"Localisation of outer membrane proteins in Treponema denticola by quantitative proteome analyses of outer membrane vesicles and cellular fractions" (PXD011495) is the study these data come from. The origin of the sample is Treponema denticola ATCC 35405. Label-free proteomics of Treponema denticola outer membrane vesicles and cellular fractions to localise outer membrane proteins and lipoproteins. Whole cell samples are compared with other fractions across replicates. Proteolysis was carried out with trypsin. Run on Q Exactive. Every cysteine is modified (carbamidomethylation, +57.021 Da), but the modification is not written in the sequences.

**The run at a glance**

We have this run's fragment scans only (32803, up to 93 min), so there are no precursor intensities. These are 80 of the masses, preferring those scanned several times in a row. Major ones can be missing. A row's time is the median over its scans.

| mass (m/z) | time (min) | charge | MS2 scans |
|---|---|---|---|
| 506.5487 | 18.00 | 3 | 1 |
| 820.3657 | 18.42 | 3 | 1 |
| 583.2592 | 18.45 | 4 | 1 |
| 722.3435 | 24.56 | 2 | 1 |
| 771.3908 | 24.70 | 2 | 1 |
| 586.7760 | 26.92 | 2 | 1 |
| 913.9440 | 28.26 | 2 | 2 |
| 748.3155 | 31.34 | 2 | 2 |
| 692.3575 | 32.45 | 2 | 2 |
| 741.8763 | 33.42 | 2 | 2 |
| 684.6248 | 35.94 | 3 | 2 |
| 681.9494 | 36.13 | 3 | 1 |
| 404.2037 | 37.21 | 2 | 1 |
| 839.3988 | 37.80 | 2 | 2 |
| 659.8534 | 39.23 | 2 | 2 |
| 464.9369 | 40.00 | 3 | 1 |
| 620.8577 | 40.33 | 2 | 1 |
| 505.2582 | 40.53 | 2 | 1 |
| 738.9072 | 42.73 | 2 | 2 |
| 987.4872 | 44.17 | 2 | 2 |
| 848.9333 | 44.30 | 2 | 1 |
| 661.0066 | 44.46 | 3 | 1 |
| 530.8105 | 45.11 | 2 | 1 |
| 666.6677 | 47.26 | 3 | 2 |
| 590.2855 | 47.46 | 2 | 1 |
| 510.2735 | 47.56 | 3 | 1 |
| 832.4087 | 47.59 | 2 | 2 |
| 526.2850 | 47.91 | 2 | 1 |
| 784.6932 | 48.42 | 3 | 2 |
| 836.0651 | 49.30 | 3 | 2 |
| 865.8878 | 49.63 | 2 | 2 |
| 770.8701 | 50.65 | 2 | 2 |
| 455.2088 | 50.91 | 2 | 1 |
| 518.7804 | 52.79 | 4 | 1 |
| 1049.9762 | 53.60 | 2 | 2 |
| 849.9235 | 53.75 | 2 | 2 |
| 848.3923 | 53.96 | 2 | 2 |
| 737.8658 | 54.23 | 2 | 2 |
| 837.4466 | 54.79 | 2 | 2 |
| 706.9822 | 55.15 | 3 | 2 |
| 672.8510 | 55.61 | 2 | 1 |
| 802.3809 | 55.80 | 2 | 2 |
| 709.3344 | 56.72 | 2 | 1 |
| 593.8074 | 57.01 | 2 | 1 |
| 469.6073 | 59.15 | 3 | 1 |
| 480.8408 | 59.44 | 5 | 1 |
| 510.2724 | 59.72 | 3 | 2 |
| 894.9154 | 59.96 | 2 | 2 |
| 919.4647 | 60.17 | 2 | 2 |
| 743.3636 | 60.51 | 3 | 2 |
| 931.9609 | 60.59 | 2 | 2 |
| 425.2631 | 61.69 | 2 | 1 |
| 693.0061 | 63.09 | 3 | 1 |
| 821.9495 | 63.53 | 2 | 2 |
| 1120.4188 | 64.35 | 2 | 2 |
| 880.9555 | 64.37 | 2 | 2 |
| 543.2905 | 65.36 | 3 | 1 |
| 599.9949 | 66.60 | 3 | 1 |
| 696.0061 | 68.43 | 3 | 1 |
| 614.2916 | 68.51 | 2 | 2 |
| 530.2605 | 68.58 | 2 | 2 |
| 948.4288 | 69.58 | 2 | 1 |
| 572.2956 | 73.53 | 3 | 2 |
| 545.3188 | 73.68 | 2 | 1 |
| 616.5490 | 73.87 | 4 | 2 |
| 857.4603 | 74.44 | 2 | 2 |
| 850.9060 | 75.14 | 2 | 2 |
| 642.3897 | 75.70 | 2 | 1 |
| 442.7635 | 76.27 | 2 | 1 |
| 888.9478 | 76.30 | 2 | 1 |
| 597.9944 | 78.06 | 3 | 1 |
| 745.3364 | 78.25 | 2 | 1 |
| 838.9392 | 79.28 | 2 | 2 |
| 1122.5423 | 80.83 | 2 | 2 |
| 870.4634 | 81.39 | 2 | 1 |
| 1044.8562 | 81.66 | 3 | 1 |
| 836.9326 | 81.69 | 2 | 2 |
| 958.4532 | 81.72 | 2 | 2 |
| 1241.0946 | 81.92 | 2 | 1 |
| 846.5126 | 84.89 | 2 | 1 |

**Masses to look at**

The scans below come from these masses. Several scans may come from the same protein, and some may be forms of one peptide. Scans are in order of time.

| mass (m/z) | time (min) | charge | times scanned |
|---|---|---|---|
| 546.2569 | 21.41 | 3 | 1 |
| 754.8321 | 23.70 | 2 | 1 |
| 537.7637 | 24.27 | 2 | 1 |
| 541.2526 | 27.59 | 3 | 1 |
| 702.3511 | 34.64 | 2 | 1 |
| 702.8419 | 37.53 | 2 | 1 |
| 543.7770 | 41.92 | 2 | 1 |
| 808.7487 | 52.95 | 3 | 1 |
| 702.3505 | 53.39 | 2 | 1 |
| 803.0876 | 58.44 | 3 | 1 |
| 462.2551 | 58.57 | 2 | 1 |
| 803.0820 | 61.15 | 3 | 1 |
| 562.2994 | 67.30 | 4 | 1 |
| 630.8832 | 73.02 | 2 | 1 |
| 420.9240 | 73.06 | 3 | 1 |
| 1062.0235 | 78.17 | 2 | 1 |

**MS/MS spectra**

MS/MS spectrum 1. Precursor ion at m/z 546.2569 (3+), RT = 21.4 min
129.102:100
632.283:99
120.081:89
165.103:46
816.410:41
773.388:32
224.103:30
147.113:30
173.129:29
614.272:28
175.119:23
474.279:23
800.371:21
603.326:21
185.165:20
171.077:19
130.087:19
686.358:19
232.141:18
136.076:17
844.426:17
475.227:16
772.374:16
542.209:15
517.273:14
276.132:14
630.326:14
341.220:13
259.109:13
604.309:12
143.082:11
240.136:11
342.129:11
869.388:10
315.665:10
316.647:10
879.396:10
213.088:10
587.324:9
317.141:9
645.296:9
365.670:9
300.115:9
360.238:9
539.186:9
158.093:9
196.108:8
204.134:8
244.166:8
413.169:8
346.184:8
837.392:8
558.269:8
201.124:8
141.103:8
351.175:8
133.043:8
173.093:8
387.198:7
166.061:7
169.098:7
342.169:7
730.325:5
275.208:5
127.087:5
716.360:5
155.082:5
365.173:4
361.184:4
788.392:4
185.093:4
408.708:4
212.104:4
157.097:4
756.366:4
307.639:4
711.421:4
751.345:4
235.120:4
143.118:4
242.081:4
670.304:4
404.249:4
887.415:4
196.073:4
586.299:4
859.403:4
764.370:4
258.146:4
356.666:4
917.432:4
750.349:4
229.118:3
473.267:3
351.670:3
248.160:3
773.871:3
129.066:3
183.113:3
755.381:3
Top hit: CRIDSPASM[Oxidation]ENGRK
Reliability: 0.99
Fragment assignments: 129.102 is y1-H2O; 130.087 is y1-NH3; 133.043 is a1; 147.113 is y1; 300.115 is b2-NH3; 307.639 is b5-H2O++; 316.647 is b5++; 317.141 is b2; 360.238 is y3; 365.173 is b6++; 474.279 is y4; 586.299 is y5-NH3; 603.326 is y5; 614.272 is b5-H2O; 632.283 is b5; 686.358 is y6-CH4SO; 750.349 is y6; 800.371 is b7; 837.392 is y7; 844.426 is y8-CH4SO; 869.388 is b8-H2O; 887.415 is b8

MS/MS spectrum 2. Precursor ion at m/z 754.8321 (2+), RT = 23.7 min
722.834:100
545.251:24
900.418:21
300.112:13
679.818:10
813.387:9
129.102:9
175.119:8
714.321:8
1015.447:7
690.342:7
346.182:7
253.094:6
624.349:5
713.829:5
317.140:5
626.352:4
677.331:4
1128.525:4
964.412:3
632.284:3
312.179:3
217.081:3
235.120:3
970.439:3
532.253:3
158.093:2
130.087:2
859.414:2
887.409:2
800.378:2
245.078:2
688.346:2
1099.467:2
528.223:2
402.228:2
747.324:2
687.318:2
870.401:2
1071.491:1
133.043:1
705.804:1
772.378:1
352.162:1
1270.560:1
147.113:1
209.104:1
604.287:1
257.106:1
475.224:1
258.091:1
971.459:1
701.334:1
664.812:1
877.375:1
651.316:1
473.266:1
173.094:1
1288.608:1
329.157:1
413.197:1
Against scan 1, the neutral mass is about 128.10 Da lighter. The peaks in common include that scan's b2, b5, b7 and b8. Moved by the same mass: that scan's y4 to 346.182 (y3 here), y5 to 475.224 (y4 here).
Top hit: CRIDSPASM[Oxidation]ENGR
Reliability: 0.99
Fragment assignments: 133.043 is a1; 158.093 is y1-NH3; 175.119 is y1; 300.112 is b2-NH3; 317.140 is b2; 329.157 is y3-NH3; 346.182 is y3; 402.228 is a3; 413.197 is b3-NH3; 475.224 is y4; 528.223 is b4-NH3; 545.251 is b4; 604.287 is a5; 632.284 is b5; 722.834 is p-CH4SO++; 772.378 is a7; 800.378 is b7; 813.387 is y8-CH4SO; 859.414 is a8; 877.375 is y8; 887.409 is b8; 900.418 is y9-CH4SO; 964.412 is y9; 970.439 is b9-CH4SO; 1015.447 is y10-CH4SO; 1128.525 is y11-CH4SO

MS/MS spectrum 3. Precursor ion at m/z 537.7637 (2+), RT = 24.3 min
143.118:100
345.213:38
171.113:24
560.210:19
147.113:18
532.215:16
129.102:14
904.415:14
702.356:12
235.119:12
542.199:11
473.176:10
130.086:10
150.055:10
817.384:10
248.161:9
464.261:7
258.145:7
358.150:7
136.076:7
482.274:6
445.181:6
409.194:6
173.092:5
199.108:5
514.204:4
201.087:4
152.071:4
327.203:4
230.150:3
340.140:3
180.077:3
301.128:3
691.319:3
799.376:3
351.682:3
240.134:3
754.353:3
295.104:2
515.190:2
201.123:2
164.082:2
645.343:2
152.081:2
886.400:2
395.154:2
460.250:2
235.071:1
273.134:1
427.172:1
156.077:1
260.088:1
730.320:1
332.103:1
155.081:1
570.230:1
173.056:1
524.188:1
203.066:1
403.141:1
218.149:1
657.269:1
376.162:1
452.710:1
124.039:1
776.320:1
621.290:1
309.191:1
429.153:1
Top hit: GLSN[Deamidated]GYHPTK
Reliability: 0.99
Fragment assignments: 129.102 is y1-H2O; 130.086 is y1-NH3; 136.076 is immonium Y; 143.118 is a2; 147.113 is y1; 171.113 is b2; 173.056 is int N[Deamidated]G; 199.108 is int PT; 201.123 is int LS; 203.066 is int SN[Deamidated]; 230.150 is a3; 235.119 is int HP; 240.134 is b3-H2O; 248.161 is y2; 258.145 is b3; 260.088 is int SN[Deamidated]G; 273.134 is int YH-CO; 301.128 is int YH; 327.203 is y3-H2O; 345.213 is y3; 351.682 is y6++; 358.150 is int GYH; 409.194 is y7++; 452.710 is y8++; 464.261 is y4-H2O; 473.176 is int N[Deamidated]GYH; 482.274 is y4; 702.356 is y6; 730.320 is b7; 799.376 is y7-H2O; 817.384 is y7; 886.400 is y8-H2O; 904.415 is y8

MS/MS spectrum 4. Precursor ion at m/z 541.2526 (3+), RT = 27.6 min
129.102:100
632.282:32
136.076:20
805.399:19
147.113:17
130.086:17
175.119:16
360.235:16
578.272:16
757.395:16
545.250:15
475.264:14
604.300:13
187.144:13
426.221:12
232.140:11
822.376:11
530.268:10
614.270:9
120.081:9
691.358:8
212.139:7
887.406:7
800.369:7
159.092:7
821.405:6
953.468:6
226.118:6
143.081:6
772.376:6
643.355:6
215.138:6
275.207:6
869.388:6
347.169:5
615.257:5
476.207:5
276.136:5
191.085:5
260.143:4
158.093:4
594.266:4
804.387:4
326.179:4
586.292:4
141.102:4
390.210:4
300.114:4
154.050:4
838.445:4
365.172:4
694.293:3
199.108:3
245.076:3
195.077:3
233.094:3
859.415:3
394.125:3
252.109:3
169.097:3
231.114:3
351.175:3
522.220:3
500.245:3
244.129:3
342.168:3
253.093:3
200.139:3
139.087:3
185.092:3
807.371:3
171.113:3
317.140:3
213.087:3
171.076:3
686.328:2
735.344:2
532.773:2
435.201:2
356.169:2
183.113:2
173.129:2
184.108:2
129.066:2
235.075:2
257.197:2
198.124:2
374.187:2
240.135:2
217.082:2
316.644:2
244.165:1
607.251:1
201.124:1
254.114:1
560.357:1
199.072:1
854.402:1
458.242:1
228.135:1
Relative to scan 1, this peptide measures about 15.01 Da lighter. Shared peaks include scan 1's b2, b5, b5++, b6++, b7, b8, y1 and y3. Shifted by that mass: that scan's y6 to 735.344, y7 to 822.376.
Top hit: CRIDSPASMEN[Deamidated]GRK
Reliability: 0.98
Fragment assignments: 129.102 is y1-H2O; 130.086 is y1-NH3; 147.113 is y1; 300.114 is b2-NH3; 316.644 is b5++; 317.140 is b2; 356.169 is b6-H2O++; 360.235 is y3; 365.172 is b6++; 435.201 is b8-H2O++; 475.264 is y4; 545.250 is b4; 586.292 is y5-H2O; 604.300 is y5; 614.270 is b5-H2O; 615.257 is b5-NH3; 632.282 is b5; 735.344 is y6; 772.376 is a7; 800.369 is b7; 822.376 is y7; 869.388 is b8-H2O; 887.406 is b8

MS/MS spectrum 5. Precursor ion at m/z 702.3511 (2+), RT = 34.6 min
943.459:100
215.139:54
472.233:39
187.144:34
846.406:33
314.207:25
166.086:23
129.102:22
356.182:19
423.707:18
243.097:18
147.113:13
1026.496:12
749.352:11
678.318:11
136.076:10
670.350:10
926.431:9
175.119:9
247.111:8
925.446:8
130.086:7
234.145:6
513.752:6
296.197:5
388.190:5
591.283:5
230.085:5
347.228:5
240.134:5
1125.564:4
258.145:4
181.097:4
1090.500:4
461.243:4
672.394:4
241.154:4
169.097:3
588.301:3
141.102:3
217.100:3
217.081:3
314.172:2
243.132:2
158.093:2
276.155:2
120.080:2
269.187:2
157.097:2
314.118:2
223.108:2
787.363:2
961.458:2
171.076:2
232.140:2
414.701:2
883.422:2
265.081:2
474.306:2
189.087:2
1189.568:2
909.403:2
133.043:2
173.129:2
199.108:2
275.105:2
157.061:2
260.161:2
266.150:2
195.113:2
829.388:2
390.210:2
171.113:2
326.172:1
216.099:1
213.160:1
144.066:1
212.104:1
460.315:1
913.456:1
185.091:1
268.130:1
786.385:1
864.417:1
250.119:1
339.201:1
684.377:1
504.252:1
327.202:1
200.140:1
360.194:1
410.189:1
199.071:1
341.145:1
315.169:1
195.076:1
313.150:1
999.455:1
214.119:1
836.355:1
Top hit: TLVM[Oxidation]PPASSNGTGR
Reliability: 0.99
Fragment assignments: 141.102 is int PA-CO; 158.093 is y1-NH3; 169.097 is int PA; 175.119 is y1; 187.144 is a2; 195.113 is int PP; 213.160 is int LV; 215.139 is b2; 216.099 is int GTG; 232.140 is y2; 247.111 is int VM[Oxidation]; 266.150 is int PPA; 296.197 is b3-H2O; 314.207 is b3; 360.194 is int LVM[Oxidation]; 390.210 is y4; 414.701 is y9-H2O++; 423.707 is y9++; 461.243 is b4; 472.233 is y10++; 504.252 is y5; 591.283 is y6; 670.350 is p-CH4SO++; 678.318 is y7; 749.352 is y8; 846.406 is y9; 925.446 is y10-H2O; 926.431 is y10-NH3; 943.459 is y10; 1026.496 is y11-CH4SO; 1090.500 is y11; 1125.564 is y12-CH4SO; 1189.568 is y12

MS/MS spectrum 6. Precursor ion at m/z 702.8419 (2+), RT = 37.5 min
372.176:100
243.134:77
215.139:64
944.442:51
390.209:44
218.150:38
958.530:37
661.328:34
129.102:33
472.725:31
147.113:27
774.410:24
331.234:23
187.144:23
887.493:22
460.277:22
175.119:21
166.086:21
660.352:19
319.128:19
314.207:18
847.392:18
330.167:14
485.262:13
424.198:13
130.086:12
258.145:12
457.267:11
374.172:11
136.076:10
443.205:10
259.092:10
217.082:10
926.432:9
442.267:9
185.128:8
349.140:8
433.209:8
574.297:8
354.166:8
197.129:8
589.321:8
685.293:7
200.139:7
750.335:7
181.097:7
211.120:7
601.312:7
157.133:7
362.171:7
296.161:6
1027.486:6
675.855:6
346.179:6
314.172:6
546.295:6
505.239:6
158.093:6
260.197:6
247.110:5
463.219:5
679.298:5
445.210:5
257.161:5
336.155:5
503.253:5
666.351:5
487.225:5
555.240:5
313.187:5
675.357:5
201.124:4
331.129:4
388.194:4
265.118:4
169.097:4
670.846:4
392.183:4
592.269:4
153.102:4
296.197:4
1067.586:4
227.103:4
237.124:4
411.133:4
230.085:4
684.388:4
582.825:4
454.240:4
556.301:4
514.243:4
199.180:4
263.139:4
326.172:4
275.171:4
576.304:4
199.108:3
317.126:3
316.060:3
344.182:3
Compared with scan 5, the neutral mass is about 0.98 Da heavier. Shared peaks include scan 5's b2, b3, y1 and y4. Shifted by that mass: that scan's y5 to 505.239, y6 to 592.269, y7 to 679.298, y8 to 750.335, y9 to 847.392.
Top hit: TLVM[Oxidation]PPASSN[Deamidated]GTGR
Reliability: 0.99
Fragment assignments: 158.093 is y1-NH3; 175.119 is y1; 187.144 is a2; 197.129 is b2-H2O; 215.139 is b2; 296.197 is b3-H2O; 314.207 is b3; 390.209 is y4; 424.198 is y9++; 472.725 is y10++; 487.225 is y5-H2O; 505.239 is y5; 555.240 is int PPASSN[Deamidated]; 592.269 is y6; 670.846 is p-CH4SO++; 679.298 is y7; 750.335 is y8; 847.392 is y9; 926.432 is y10-H2O; 944.442 is y10; 1027.486 is y11-CH4SO

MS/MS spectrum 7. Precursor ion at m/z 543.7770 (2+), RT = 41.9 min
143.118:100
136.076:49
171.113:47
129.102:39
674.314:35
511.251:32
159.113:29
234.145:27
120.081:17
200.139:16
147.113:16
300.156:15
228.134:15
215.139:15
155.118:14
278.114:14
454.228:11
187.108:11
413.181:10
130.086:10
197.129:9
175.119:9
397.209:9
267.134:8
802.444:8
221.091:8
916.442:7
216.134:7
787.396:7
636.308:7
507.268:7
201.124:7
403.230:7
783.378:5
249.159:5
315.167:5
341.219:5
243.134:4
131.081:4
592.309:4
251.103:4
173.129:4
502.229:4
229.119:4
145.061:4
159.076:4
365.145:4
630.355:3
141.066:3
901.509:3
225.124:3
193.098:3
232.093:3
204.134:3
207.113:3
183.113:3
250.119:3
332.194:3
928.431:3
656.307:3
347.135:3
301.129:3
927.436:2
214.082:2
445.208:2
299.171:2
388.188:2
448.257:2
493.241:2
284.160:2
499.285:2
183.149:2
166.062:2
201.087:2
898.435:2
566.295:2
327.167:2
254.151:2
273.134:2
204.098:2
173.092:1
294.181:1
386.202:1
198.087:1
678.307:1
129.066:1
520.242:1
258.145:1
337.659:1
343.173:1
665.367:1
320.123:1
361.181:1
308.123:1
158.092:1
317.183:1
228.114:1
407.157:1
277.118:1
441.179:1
Top hit: AVEIYGGYSK
Reliability: 0.99
Fragment assignments: 129.102 is y1-H2O; 130.086 is y1-NH3; 136.076 is immonium Y; 143.118 is a2; 147.113 is y1; 171.113 is b2; 193.098 is int YG-CO; 201.124 is int VE-CO; 215.139 is int EI-CO; 216.134 is y2-H2O; 221.091 is int YG; 225.124 is int EI-H2O; 229.119 is int VE; 234.145 is y2; 243.134 is int EI; 251.103 is int YS; 278.114 is int YGG; 300.156 is b3; 308.123 is int GYS; 337.659 is y6++; 365.145 is int GGYS; 397.209 is y3; 441.179 is int YGGY; 454.228 is y4; 493.241 is y5-H2O; 511.251 is y5; 656.307 is y6-H2O; 674.314 is y6; 787.396 is y7; 898.435 is y8-H2O; 916.442 is y8

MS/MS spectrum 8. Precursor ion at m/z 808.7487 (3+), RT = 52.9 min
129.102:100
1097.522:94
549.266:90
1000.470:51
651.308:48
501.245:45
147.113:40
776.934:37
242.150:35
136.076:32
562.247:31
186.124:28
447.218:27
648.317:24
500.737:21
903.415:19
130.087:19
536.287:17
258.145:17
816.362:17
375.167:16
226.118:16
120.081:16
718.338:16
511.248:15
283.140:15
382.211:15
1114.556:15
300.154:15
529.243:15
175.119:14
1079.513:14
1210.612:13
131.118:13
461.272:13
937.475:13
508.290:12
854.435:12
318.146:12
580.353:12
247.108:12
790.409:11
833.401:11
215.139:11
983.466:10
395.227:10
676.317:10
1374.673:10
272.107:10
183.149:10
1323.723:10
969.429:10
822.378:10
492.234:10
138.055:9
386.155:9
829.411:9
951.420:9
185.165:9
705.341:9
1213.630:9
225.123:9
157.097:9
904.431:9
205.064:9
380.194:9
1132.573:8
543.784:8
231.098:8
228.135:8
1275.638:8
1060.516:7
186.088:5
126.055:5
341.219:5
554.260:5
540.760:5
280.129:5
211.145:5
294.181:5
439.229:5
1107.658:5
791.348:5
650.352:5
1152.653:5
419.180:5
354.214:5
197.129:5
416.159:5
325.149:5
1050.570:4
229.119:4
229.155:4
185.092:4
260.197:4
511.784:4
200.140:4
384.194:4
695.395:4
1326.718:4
Top hit: GKPQGVETGM[Oxidation]LVLPPGQGVN[Deamidated]GNEK with an M+1 precursor
Reliability: 0.65
Alternatives: something unlisted 0.35
Fragment assignments: 129.102 is y1-H2O; 130.087 is y1-NH3; 147.113 is y1; 157.097 is int GV; 183.149 is int LP-CO; 186.088 is int QG; 186.124 is b2; 205.064 is int GM[Oxidation]; 211.145 is int LP; 226.118 is b5-NH3++; 229.119 is int VE; 231.098 is int ET; 258.145 is y2-H2O; 283.140 is int PQG; 318.146 is int GM[Oxidation]L; 354.214 is int KPQ; 380.194 is int PPGQ; 382.211 is int PQGV; 439.229 is int PGQGV; 447.218 is y4; 492.234 is b10-H2O++; 500.737 is y10++; 501.245 is b10++; 511.248 is int PQGVE; 536.287 is int PPGQGV; 549.266 is y11++; 554.260 is int PGQGVN[Deamidated]; 562.247 is y5; 718.338 is y7; 854.435 is b9; 903.415 is y9; 937.475 is b10-CH4SO; 983.466 is b10-H2O; 1000.470 is y10; 1079.513 is y11-H2O; 1097.522 is y11; 1114.556 is b11; 1210.612 is y12; 1213.630 is b12; 1326.718 is b13

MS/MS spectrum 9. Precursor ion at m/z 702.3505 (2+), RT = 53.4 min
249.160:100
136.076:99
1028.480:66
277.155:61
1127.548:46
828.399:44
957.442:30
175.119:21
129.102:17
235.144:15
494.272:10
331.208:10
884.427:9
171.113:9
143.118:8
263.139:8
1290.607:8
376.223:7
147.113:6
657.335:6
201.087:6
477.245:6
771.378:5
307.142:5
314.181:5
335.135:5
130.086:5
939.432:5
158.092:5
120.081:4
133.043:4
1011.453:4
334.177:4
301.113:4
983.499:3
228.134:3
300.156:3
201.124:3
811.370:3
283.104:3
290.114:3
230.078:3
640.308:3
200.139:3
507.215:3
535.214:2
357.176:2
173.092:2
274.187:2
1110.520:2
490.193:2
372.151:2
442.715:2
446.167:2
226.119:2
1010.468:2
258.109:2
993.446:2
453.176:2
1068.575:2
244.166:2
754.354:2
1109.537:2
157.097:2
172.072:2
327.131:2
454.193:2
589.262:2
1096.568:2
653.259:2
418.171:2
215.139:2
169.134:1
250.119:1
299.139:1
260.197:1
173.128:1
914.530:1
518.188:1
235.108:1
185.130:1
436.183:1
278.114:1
Top hit: IYVAEGNYYGVR
Reliability: 0.99
Fragment assignments: 129.102 is int GV-CO; 136.076 is immonium Y; 143.118 is int VA-CO; 157.097 is int GV; 158.092 is y1-NH3; 171.113 is int VA; 172.072 is int GN; 173.092 is int AE-CO; 175.119 is y1; 201.087 is int AE; 235.144 is int YV-CO; 249.160 is a2; 250.119 is int NY-CO; 258.109 is int AEG; 263.139 is int YV; 274.187 is y2; 277.155 is b2; 278.114 is int NY; 283.104 is int EGN-H2O; 299.139 is int YY-CO; 300.156 is int VAE; 301.113 is int EGN; 314.181 is y3-NH3; 327.131 is int YY; 331.208 is y3; 334.177 is int YVA; 335.135 is int GNY; 357.176 is int VAEG; 372.151 is int AEGN; 376.223 is b3; 477.245 is y4-NH3; 494.272 is y4; 640.308 is y5-NH3; 657.335 is y5; 754.354 is y6-NH3; 771.378 is y6; 811.370 is y7-NH3; 828.399 is y7; 939.432 is y8-H2O; 957.442 is y8; 1010.468 is y9-H2O; 1011.453 is y9-NH3; 1028.480 is y9; 1109.537 is y10-H2O; 1110.520 is y10-NH3; 1127.548 is y10; 1290.607 is y11

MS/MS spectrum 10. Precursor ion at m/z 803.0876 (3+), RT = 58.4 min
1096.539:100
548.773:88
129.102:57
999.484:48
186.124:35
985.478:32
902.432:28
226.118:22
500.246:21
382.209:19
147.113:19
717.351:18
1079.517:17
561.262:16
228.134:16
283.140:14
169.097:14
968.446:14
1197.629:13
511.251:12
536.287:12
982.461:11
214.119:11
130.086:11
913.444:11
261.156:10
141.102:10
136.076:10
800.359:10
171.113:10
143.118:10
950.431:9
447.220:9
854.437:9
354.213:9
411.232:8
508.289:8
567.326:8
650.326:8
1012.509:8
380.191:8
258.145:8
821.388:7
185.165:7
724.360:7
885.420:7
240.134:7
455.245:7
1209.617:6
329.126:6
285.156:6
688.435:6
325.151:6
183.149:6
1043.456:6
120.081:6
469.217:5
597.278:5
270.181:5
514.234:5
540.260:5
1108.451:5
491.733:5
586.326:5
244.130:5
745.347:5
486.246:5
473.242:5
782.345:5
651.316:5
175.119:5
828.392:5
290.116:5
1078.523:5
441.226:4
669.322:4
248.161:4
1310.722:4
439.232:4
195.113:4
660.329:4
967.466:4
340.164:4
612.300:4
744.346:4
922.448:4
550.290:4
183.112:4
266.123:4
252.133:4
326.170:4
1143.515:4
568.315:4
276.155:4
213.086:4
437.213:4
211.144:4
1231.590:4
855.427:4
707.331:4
Top hit: GKPQGVETGMLVLPPGQGVNGNEK with an M+1 precursor
Reliability: 0.99
Fragment assignments: 129.102 is y1-H2O; 130.086 is y1-NH3; 147.113 is y1; 169.097 is b2-NH3; 183.149 is int LP-CO; 186.124 is b2; 195.113 is int PP; 211.144 is int LP; 214.119 is int VN; 226.118 is b5-NH3++; 252.133 is int PPG; 258.145 is y2-H2O; 276.155 is y2; 283.140 is int PQG; 285.156 is int QGV; 290.116 is int TGM; 340.164 is int PGQG; 354.213 is int KPQ; 380.191 is int PPGQ; 382.209 is int PQGV; 411.232 is b4; 437.213 is int PPGQG; 439.232 is int PGQGV; 447.220 is y4; 491.733 is y10-NH3++; 500.246 is y10++; 511.251 is int PQGVE; 536.287 is int PPGQGV; 540.260 is y11-NH3++; 548.773 is y11++; 561.262 is y5; 567.326 is b6; 612.300 is int PQGVET; 660.329 is y6; 717.351 is y7; 828.392 is y8-NH3; 854.437 is b9; 902.432 is y9; 967.466 is b10-H2O; 968.446 is b10-NH3; 982.461 is y10-NH3; 985.478 is b10; 999.484 is y10; 1078.523 is y11-H2O; 1079.517 is y11-NH3; 1096.539 is y11; 1197.629 is b12; 1209.617 is y12; 1310.722 is b13

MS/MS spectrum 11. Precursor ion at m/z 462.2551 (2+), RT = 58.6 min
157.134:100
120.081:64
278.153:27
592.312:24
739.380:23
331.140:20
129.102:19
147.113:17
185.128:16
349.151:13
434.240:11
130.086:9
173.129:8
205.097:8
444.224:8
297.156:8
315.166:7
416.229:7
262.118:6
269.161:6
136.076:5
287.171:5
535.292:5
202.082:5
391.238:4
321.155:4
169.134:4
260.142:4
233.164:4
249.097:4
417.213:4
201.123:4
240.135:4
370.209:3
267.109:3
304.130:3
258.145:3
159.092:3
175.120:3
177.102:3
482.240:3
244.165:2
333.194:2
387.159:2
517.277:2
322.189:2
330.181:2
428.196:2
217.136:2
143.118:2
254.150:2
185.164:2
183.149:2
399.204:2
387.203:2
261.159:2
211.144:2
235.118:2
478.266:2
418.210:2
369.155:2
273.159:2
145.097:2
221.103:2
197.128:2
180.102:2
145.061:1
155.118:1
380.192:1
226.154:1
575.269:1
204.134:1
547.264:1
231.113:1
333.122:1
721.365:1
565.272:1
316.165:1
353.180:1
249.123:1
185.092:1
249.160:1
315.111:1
Top hit: AIFGGSIMK
Reliability: 0.99
Fragment assignments: 120.081 is immonium F; 129.102 is y1-H2O; 130.086 is y1-NH3; 145.061 is int GS; 147.113 is y1; 157.134 is a2; 173.129 is int SI-CO; 177.102 is int FG-CO; 185.128 is b2; 201.123 is int SI; 202.082 is int GGS; 205.097 is int FG; 233.164 is int IF-CO; 240.135 is int GSI-H2O; 258.145 is int GSI; 260.142 is y2-H2O; 261.159 is int IF; 262.118 is int FGG; 278.153 is y2; 315.166 is int GGSI; 349.151 is int FGGS; 391.238 is y3; 478.266 is y4; 517.277 is y5-H2O; 535.292 is y5; 592.312 is y6; 721.365 is y7-H2O; 739.380 is y7

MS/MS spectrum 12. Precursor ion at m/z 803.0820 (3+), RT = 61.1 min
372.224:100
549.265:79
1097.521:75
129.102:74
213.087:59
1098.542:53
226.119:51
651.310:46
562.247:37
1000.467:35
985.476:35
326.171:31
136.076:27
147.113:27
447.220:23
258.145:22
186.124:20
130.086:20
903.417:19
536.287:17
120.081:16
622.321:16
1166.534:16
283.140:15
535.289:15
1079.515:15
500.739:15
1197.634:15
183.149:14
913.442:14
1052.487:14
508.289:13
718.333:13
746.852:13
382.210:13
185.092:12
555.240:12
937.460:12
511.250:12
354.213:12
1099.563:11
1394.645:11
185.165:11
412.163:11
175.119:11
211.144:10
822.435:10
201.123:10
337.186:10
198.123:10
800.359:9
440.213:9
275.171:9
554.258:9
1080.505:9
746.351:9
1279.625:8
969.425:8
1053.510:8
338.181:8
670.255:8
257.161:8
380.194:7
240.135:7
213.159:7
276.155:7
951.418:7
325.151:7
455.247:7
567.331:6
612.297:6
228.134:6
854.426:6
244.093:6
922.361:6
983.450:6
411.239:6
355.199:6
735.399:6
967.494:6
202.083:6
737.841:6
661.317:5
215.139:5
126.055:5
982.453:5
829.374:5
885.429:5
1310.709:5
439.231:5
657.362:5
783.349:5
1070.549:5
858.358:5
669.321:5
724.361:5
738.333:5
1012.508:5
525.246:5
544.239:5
Top hit: GKPQGVETGMLVLPPGQGVN[Deamidated]GNEK
Reliability: 0.99
Fragment assignments: 129.102 is y1-H2O; 130.086 is y1-NH3; 147.113 is y1; 183.149 is int LP-CO; 185.165 is int LV-CO; 186.124 is b2; 211.144 is int LP; 213.159 is int LV; 226.119 is b5-NH3++; 244.093 is int NE; 258.145 is y2-H2O; 276.155 is y2; 283.140 is int PQG; 354.213 is int KPQ; 380.194 is int PPGQ; 382.210 is int PQGV; 411.239 is b4; 439.231 is int PGQGV; 447.220 is y4; 500.739 is y10++; 511.250 is int PQGVE; 544.239 is y5-H2O; 549.265 is y11++; 554.258 is int PGQGVN[Deamidated]; 562.247 is y5; 567.331 is b6; 612.297 is int PQGVET; 661.317 is y6; 718.333 is y7; 829.374 is y8-NH3; 903.417 is y9; 982.453 is y10-H2O; 983.450 is y10-NH3; 985.476 is b10; 1000.467 is y10; 1079.515 is y11-H2O; 1080.505 is y11-NH3; 1097.521 is y11; 1197.634 is b12; 1310.709 is b13

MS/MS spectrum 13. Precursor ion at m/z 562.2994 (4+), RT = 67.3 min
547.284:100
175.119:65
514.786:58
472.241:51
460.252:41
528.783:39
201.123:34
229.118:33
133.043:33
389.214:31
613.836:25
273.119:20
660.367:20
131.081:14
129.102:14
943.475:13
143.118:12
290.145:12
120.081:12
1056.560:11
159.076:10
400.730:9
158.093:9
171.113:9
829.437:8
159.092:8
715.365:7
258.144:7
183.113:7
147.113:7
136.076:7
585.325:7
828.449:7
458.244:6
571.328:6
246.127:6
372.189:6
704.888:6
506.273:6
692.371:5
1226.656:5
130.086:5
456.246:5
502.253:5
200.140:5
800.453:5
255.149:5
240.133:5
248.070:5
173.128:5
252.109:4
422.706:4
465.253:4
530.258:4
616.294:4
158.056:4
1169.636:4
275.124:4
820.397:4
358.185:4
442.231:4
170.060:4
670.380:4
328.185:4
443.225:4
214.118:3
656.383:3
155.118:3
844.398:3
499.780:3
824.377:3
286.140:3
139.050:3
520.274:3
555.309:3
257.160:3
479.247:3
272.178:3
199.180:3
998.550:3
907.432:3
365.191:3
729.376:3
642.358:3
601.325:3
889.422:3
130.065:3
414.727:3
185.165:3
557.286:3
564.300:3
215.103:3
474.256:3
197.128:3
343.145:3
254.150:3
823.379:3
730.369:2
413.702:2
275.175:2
Top hit: VEVNIHHNIIGLSCLSAVDR
Reliability: 0.99
Fragment assignments: 131.081 is int SA-CO; 133.043 is immonium C(cam); 143.118 is int IG-CO; 158.093 is y1-NH3; 159.076 is int SA; 171.113 is int IG; 175.119 is y1; 201.123 is a2; 214.118 is int VN; 215.103 is int VD; 229.118 is b2; 240.133 is int GLS-H2O; 248.070 is int SC; 252.109 is int HN; 258.144 is int GLS; 273.119 is y2-NH3; 275.124 is int HH; 286.140 is int AVD; 290.145 is y2; 328.185 is b3; 365.191 is int NIH; 372.189 is y3-NH3; 389.214 is y3; 442.231 is b4; 443.225 is y4-NH3; 456.246 is int EVNI; 460.252 is y4; 472.241 is b8++; 502.253 is y9-NH3++; 520.274 is b9-NH3++; 528.783 is b9++; 530.258 is y5-NH3; 547.284 is y5; 555.309 is b5; 585.325 is b10++; 613.836 is b11++; 642.358 is y6-H2O; 660.367 is y6; 670.380 is b12++; 692.371 is b6; 704.888 is b13-H2O++; 820.397 is y7; 829.437 is b7; 889.422 is y8-H2O; 907.432 is y8; 943.475 is b8; 1056.560 is b9; 1169.636 is b10; 1226.656 is b11

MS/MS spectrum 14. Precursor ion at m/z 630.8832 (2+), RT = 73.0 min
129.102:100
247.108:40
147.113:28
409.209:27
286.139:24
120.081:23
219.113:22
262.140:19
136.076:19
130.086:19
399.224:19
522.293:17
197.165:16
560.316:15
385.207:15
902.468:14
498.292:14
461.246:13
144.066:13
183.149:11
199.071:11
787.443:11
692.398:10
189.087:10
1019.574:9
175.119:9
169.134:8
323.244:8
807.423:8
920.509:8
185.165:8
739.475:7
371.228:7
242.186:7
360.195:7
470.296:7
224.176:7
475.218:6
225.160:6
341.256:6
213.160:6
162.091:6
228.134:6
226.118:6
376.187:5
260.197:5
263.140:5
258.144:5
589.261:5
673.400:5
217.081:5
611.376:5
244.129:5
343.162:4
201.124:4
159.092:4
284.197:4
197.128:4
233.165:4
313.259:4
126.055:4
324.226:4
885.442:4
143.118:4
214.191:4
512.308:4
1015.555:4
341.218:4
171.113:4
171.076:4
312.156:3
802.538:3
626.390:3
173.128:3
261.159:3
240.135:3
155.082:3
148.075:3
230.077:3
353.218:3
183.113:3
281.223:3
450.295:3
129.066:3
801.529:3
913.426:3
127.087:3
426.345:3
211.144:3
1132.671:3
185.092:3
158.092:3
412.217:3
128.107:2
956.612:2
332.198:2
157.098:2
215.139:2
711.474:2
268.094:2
Top hit: KLVIDGIIFDK
Reliability: 0.99
Fragment assignments: 120.081 is immonium F; 129.102 is y1-H2O; 130.086 is y1-NH3; 147.113 is y1; 214.191 is a2; 224.176 is b2-H2O; 225.160 is b2-NH3; 242.186 is b2; 244.129 is y2-H2O; 262.140 is y2; 284.197 is int GII; 286.139 is int IDG; 313.259 is a3; 323.244 is b3-H2O; 324.226 is b3-NH3; 341.256 is b3; 376.187 is int IFD; 385.207 is int VIDG; 399.224 is int IDGI; 409.209 is y3; 522.293 is y4; 626.390 is b6; 692.398 is y6; 711.474 is a7; 739.475 is b7; 807.423 is y7; 920.509 is y8; 1019.574 is y9; 1132.671 is y10

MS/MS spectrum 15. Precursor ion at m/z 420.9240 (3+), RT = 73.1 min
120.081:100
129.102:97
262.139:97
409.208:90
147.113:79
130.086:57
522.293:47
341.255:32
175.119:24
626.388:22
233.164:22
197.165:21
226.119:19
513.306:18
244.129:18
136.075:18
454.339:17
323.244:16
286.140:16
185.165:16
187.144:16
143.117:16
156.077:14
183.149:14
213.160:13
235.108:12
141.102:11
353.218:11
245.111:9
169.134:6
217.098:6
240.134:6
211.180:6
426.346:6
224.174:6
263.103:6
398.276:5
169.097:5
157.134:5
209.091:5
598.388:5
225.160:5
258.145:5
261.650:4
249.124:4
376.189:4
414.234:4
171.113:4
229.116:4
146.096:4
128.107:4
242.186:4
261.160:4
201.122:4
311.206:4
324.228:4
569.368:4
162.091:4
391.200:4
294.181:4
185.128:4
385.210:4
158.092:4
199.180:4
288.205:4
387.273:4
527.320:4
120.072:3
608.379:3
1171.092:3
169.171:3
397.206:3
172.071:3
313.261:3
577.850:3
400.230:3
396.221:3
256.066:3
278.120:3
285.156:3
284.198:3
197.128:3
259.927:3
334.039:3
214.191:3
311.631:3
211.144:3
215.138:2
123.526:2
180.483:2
Same neutral mass as scan 14, in a different charge state and at about the same time. The peaks in common include scan 14's b2, b3, b6, y1, y2, y3 and y4.
Top hit: KLVIDGIIFDK
Reliability: 0.99
Fragment assignments: 120.081 is immonium F; 129.102 is y1-H2O; 130.086 is y1-NH3; 143.117 is int GI-CO; 147.113 is y1; 171.113 is int GI; 185.165 is int LV-CO; 201.122 is int ID-CO; 213.160 is int LV; 214.191 is a2; 224.174 is b2-H2O; 225.160 is b2-NH3; 229.116 is int ID; 233.164 is int IF-CO; 235.108 is int FD-CO; 242.186 is b2; 244.129 is y2-H2O; 245.111 is y2-NH3; 261.160 is int IF; 261.650 is y4++; 262.139 is y2; 263.103 is int FD; 284.198 is int GII; 286.140 is int IDG; 313.261 is a3; 323.244 is b3-H2O; 324.228 is b3-NH3; 341.255 is b3; 376.189 is int IFD; 385.210 is int VIDG; 391.200 is y3-H2O; 409.208 is y3; 426.346 is a4; 454.339 is b4; 522.293 is y4; 569.368 is b5; 598.388 is a6; 608.379 is b6-H2O; 626.388 is b6

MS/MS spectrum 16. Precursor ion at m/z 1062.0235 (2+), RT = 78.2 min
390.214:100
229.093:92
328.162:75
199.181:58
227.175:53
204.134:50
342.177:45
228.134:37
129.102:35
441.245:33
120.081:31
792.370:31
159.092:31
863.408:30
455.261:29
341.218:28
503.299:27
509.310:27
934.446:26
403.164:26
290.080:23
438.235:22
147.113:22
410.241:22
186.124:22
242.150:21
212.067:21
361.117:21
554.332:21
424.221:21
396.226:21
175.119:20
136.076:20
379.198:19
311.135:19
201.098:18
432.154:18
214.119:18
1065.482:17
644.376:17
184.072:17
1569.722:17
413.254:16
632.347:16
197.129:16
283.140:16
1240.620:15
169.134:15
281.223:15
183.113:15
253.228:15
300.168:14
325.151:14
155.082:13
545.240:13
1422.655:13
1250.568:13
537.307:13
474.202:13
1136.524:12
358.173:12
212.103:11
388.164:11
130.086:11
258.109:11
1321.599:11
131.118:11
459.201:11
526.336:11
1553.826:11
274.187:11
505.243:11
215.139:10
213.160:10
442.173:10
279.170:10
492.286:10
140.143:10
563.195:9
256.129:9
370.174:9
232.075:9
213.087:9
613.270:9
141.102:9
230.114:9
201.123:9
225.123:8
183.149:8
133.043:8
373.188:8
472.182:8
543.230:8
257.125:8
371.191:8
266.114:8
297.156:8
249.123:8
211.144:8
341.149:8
Top hit: ILNNVFTANAMAACEIWGK
Reliability: 0.99
Fragment assignments: 120.081 is immonium F; 129.102 is y1-H2O; 130.086 is y1-NH3; 133.043 is immonium C(cam); 147.113 is y1; 159.092 is immonium W; 186.124 is y2-H2O; 199.181 is a2; 204.134 is y2; 227.175 is b2; 257.125 is int ANA; 328.162 is int NNV; 341.218 is b3; 342.177 is int LNN; 358.173 is int TANA; 361.117 is int ACE; 373.188 is y3-NH3; 388.164 is int ANAM; 390.214 is y3; 403.164 is int CEI; 432.154 is int AACE; 438.235 is b4-NH3; 441.245 is int LNNV; 455.261 is b4; 474.202 is int ACEI; 503.299 is y4; 526.336 is a5; 537.307 is b5-NH3; 554.332 is b5; 792.370 is y6; 863.408 is y7; 934.446 is y8; 1065.482 is y9; 1136.524 is y10; 1250.568 is y11; 1321.599 is y12; 1422.655 is y13; 1569.722 is y14

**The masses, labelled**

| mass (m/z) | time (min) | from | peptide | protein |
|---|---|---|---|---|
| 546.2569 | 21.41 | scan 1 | CRIDSPASM[Oxidation]ENGRK | DUF1565 domain-containing protein (Q73KK8) |
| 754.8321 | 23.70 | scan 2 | CRIDSPASM[Oxidation]ENGR | DUF1565 domain-containing protein (Q73KK8) |
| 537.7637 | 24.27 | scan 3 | GLSN[Deamidated]GYHPTK | DUF1565 domain-containing protein (Q73KK8) |
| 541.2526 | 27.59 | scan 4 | CRIDSPASMEN[Deamidated]GRK | DUF1565 domain-containing protein (Q73KK8) |
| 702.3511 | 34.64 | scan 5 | TLVM[Oxidation]PPASSNGTGR | DUF1565 domain-containing protein (Q73KK8) |
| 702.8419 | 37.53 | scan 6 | TLVM[Oxidation]PPASSN[Deamidated]GTGR | DUF1565 domain-containing protein (Q73KK8) |
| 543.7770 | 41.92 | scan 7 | AVEIYGGYSK | DUF1565 domain-containing protein (Q73KK8) |
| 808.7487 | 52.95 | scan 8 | GKPQGVETGM[Oxidation]LVLPPGQGVN[Deamidated]GNEK with an M+1 precursor (uncertain) | DUF1565 domain-containing protein (Q73KK8), if the peptide is right |
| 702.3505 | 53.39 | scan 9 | IYVAEGNYYGVR | DUF1565 domain-containing protein (Q73KK8) |
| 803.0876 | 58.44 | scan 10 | GKPQGVETGMLVLPPGQGVNGNEK with an M+1 precursor | DUF1565 domain-containing protein (Q73KK8) |
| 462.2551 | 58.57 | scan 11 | AIFGGSIMK | DUF1565 domain-containing protein (Q73KK8) |
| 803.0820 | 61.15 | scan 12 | GKPQGVETGMLVLPPGQGVN[Deamidated]GNEK | DUF1565 domain-containing protein (Q73KK8) |
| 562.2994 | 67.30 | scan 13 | VEVNIHHNIIGLSCLSAVDR | DUF1565 domain-containing protein (Q73KK8) |
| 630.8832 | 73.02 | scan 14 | KLVIDGIIFDK | DUF1565 domain-containing protein (Q73KK8) |
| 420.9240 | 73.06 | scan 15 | KLVIDGIIFDK | DUF1565 domain-containing protein (Q73KK8) |
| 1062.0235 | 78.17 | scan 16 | ILNNVFTANAMAACEIWGK | DUF1565 domain-containing protein (Q73KK8) |

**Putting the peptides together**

- Scans 1, 2, 3, 4, 5, 6, 7, 9, 10, 11, 12, 13, 14, 15 and 16: 11 peptides of DUF1565 domain-containing protein (TDE_2210, Q73KK8). These scans cover residues 58-69, 79-88, 100-113, 129-173, 180-188, 216-234 and 273-306 of its 435 residues. Scan 8 may belong here too.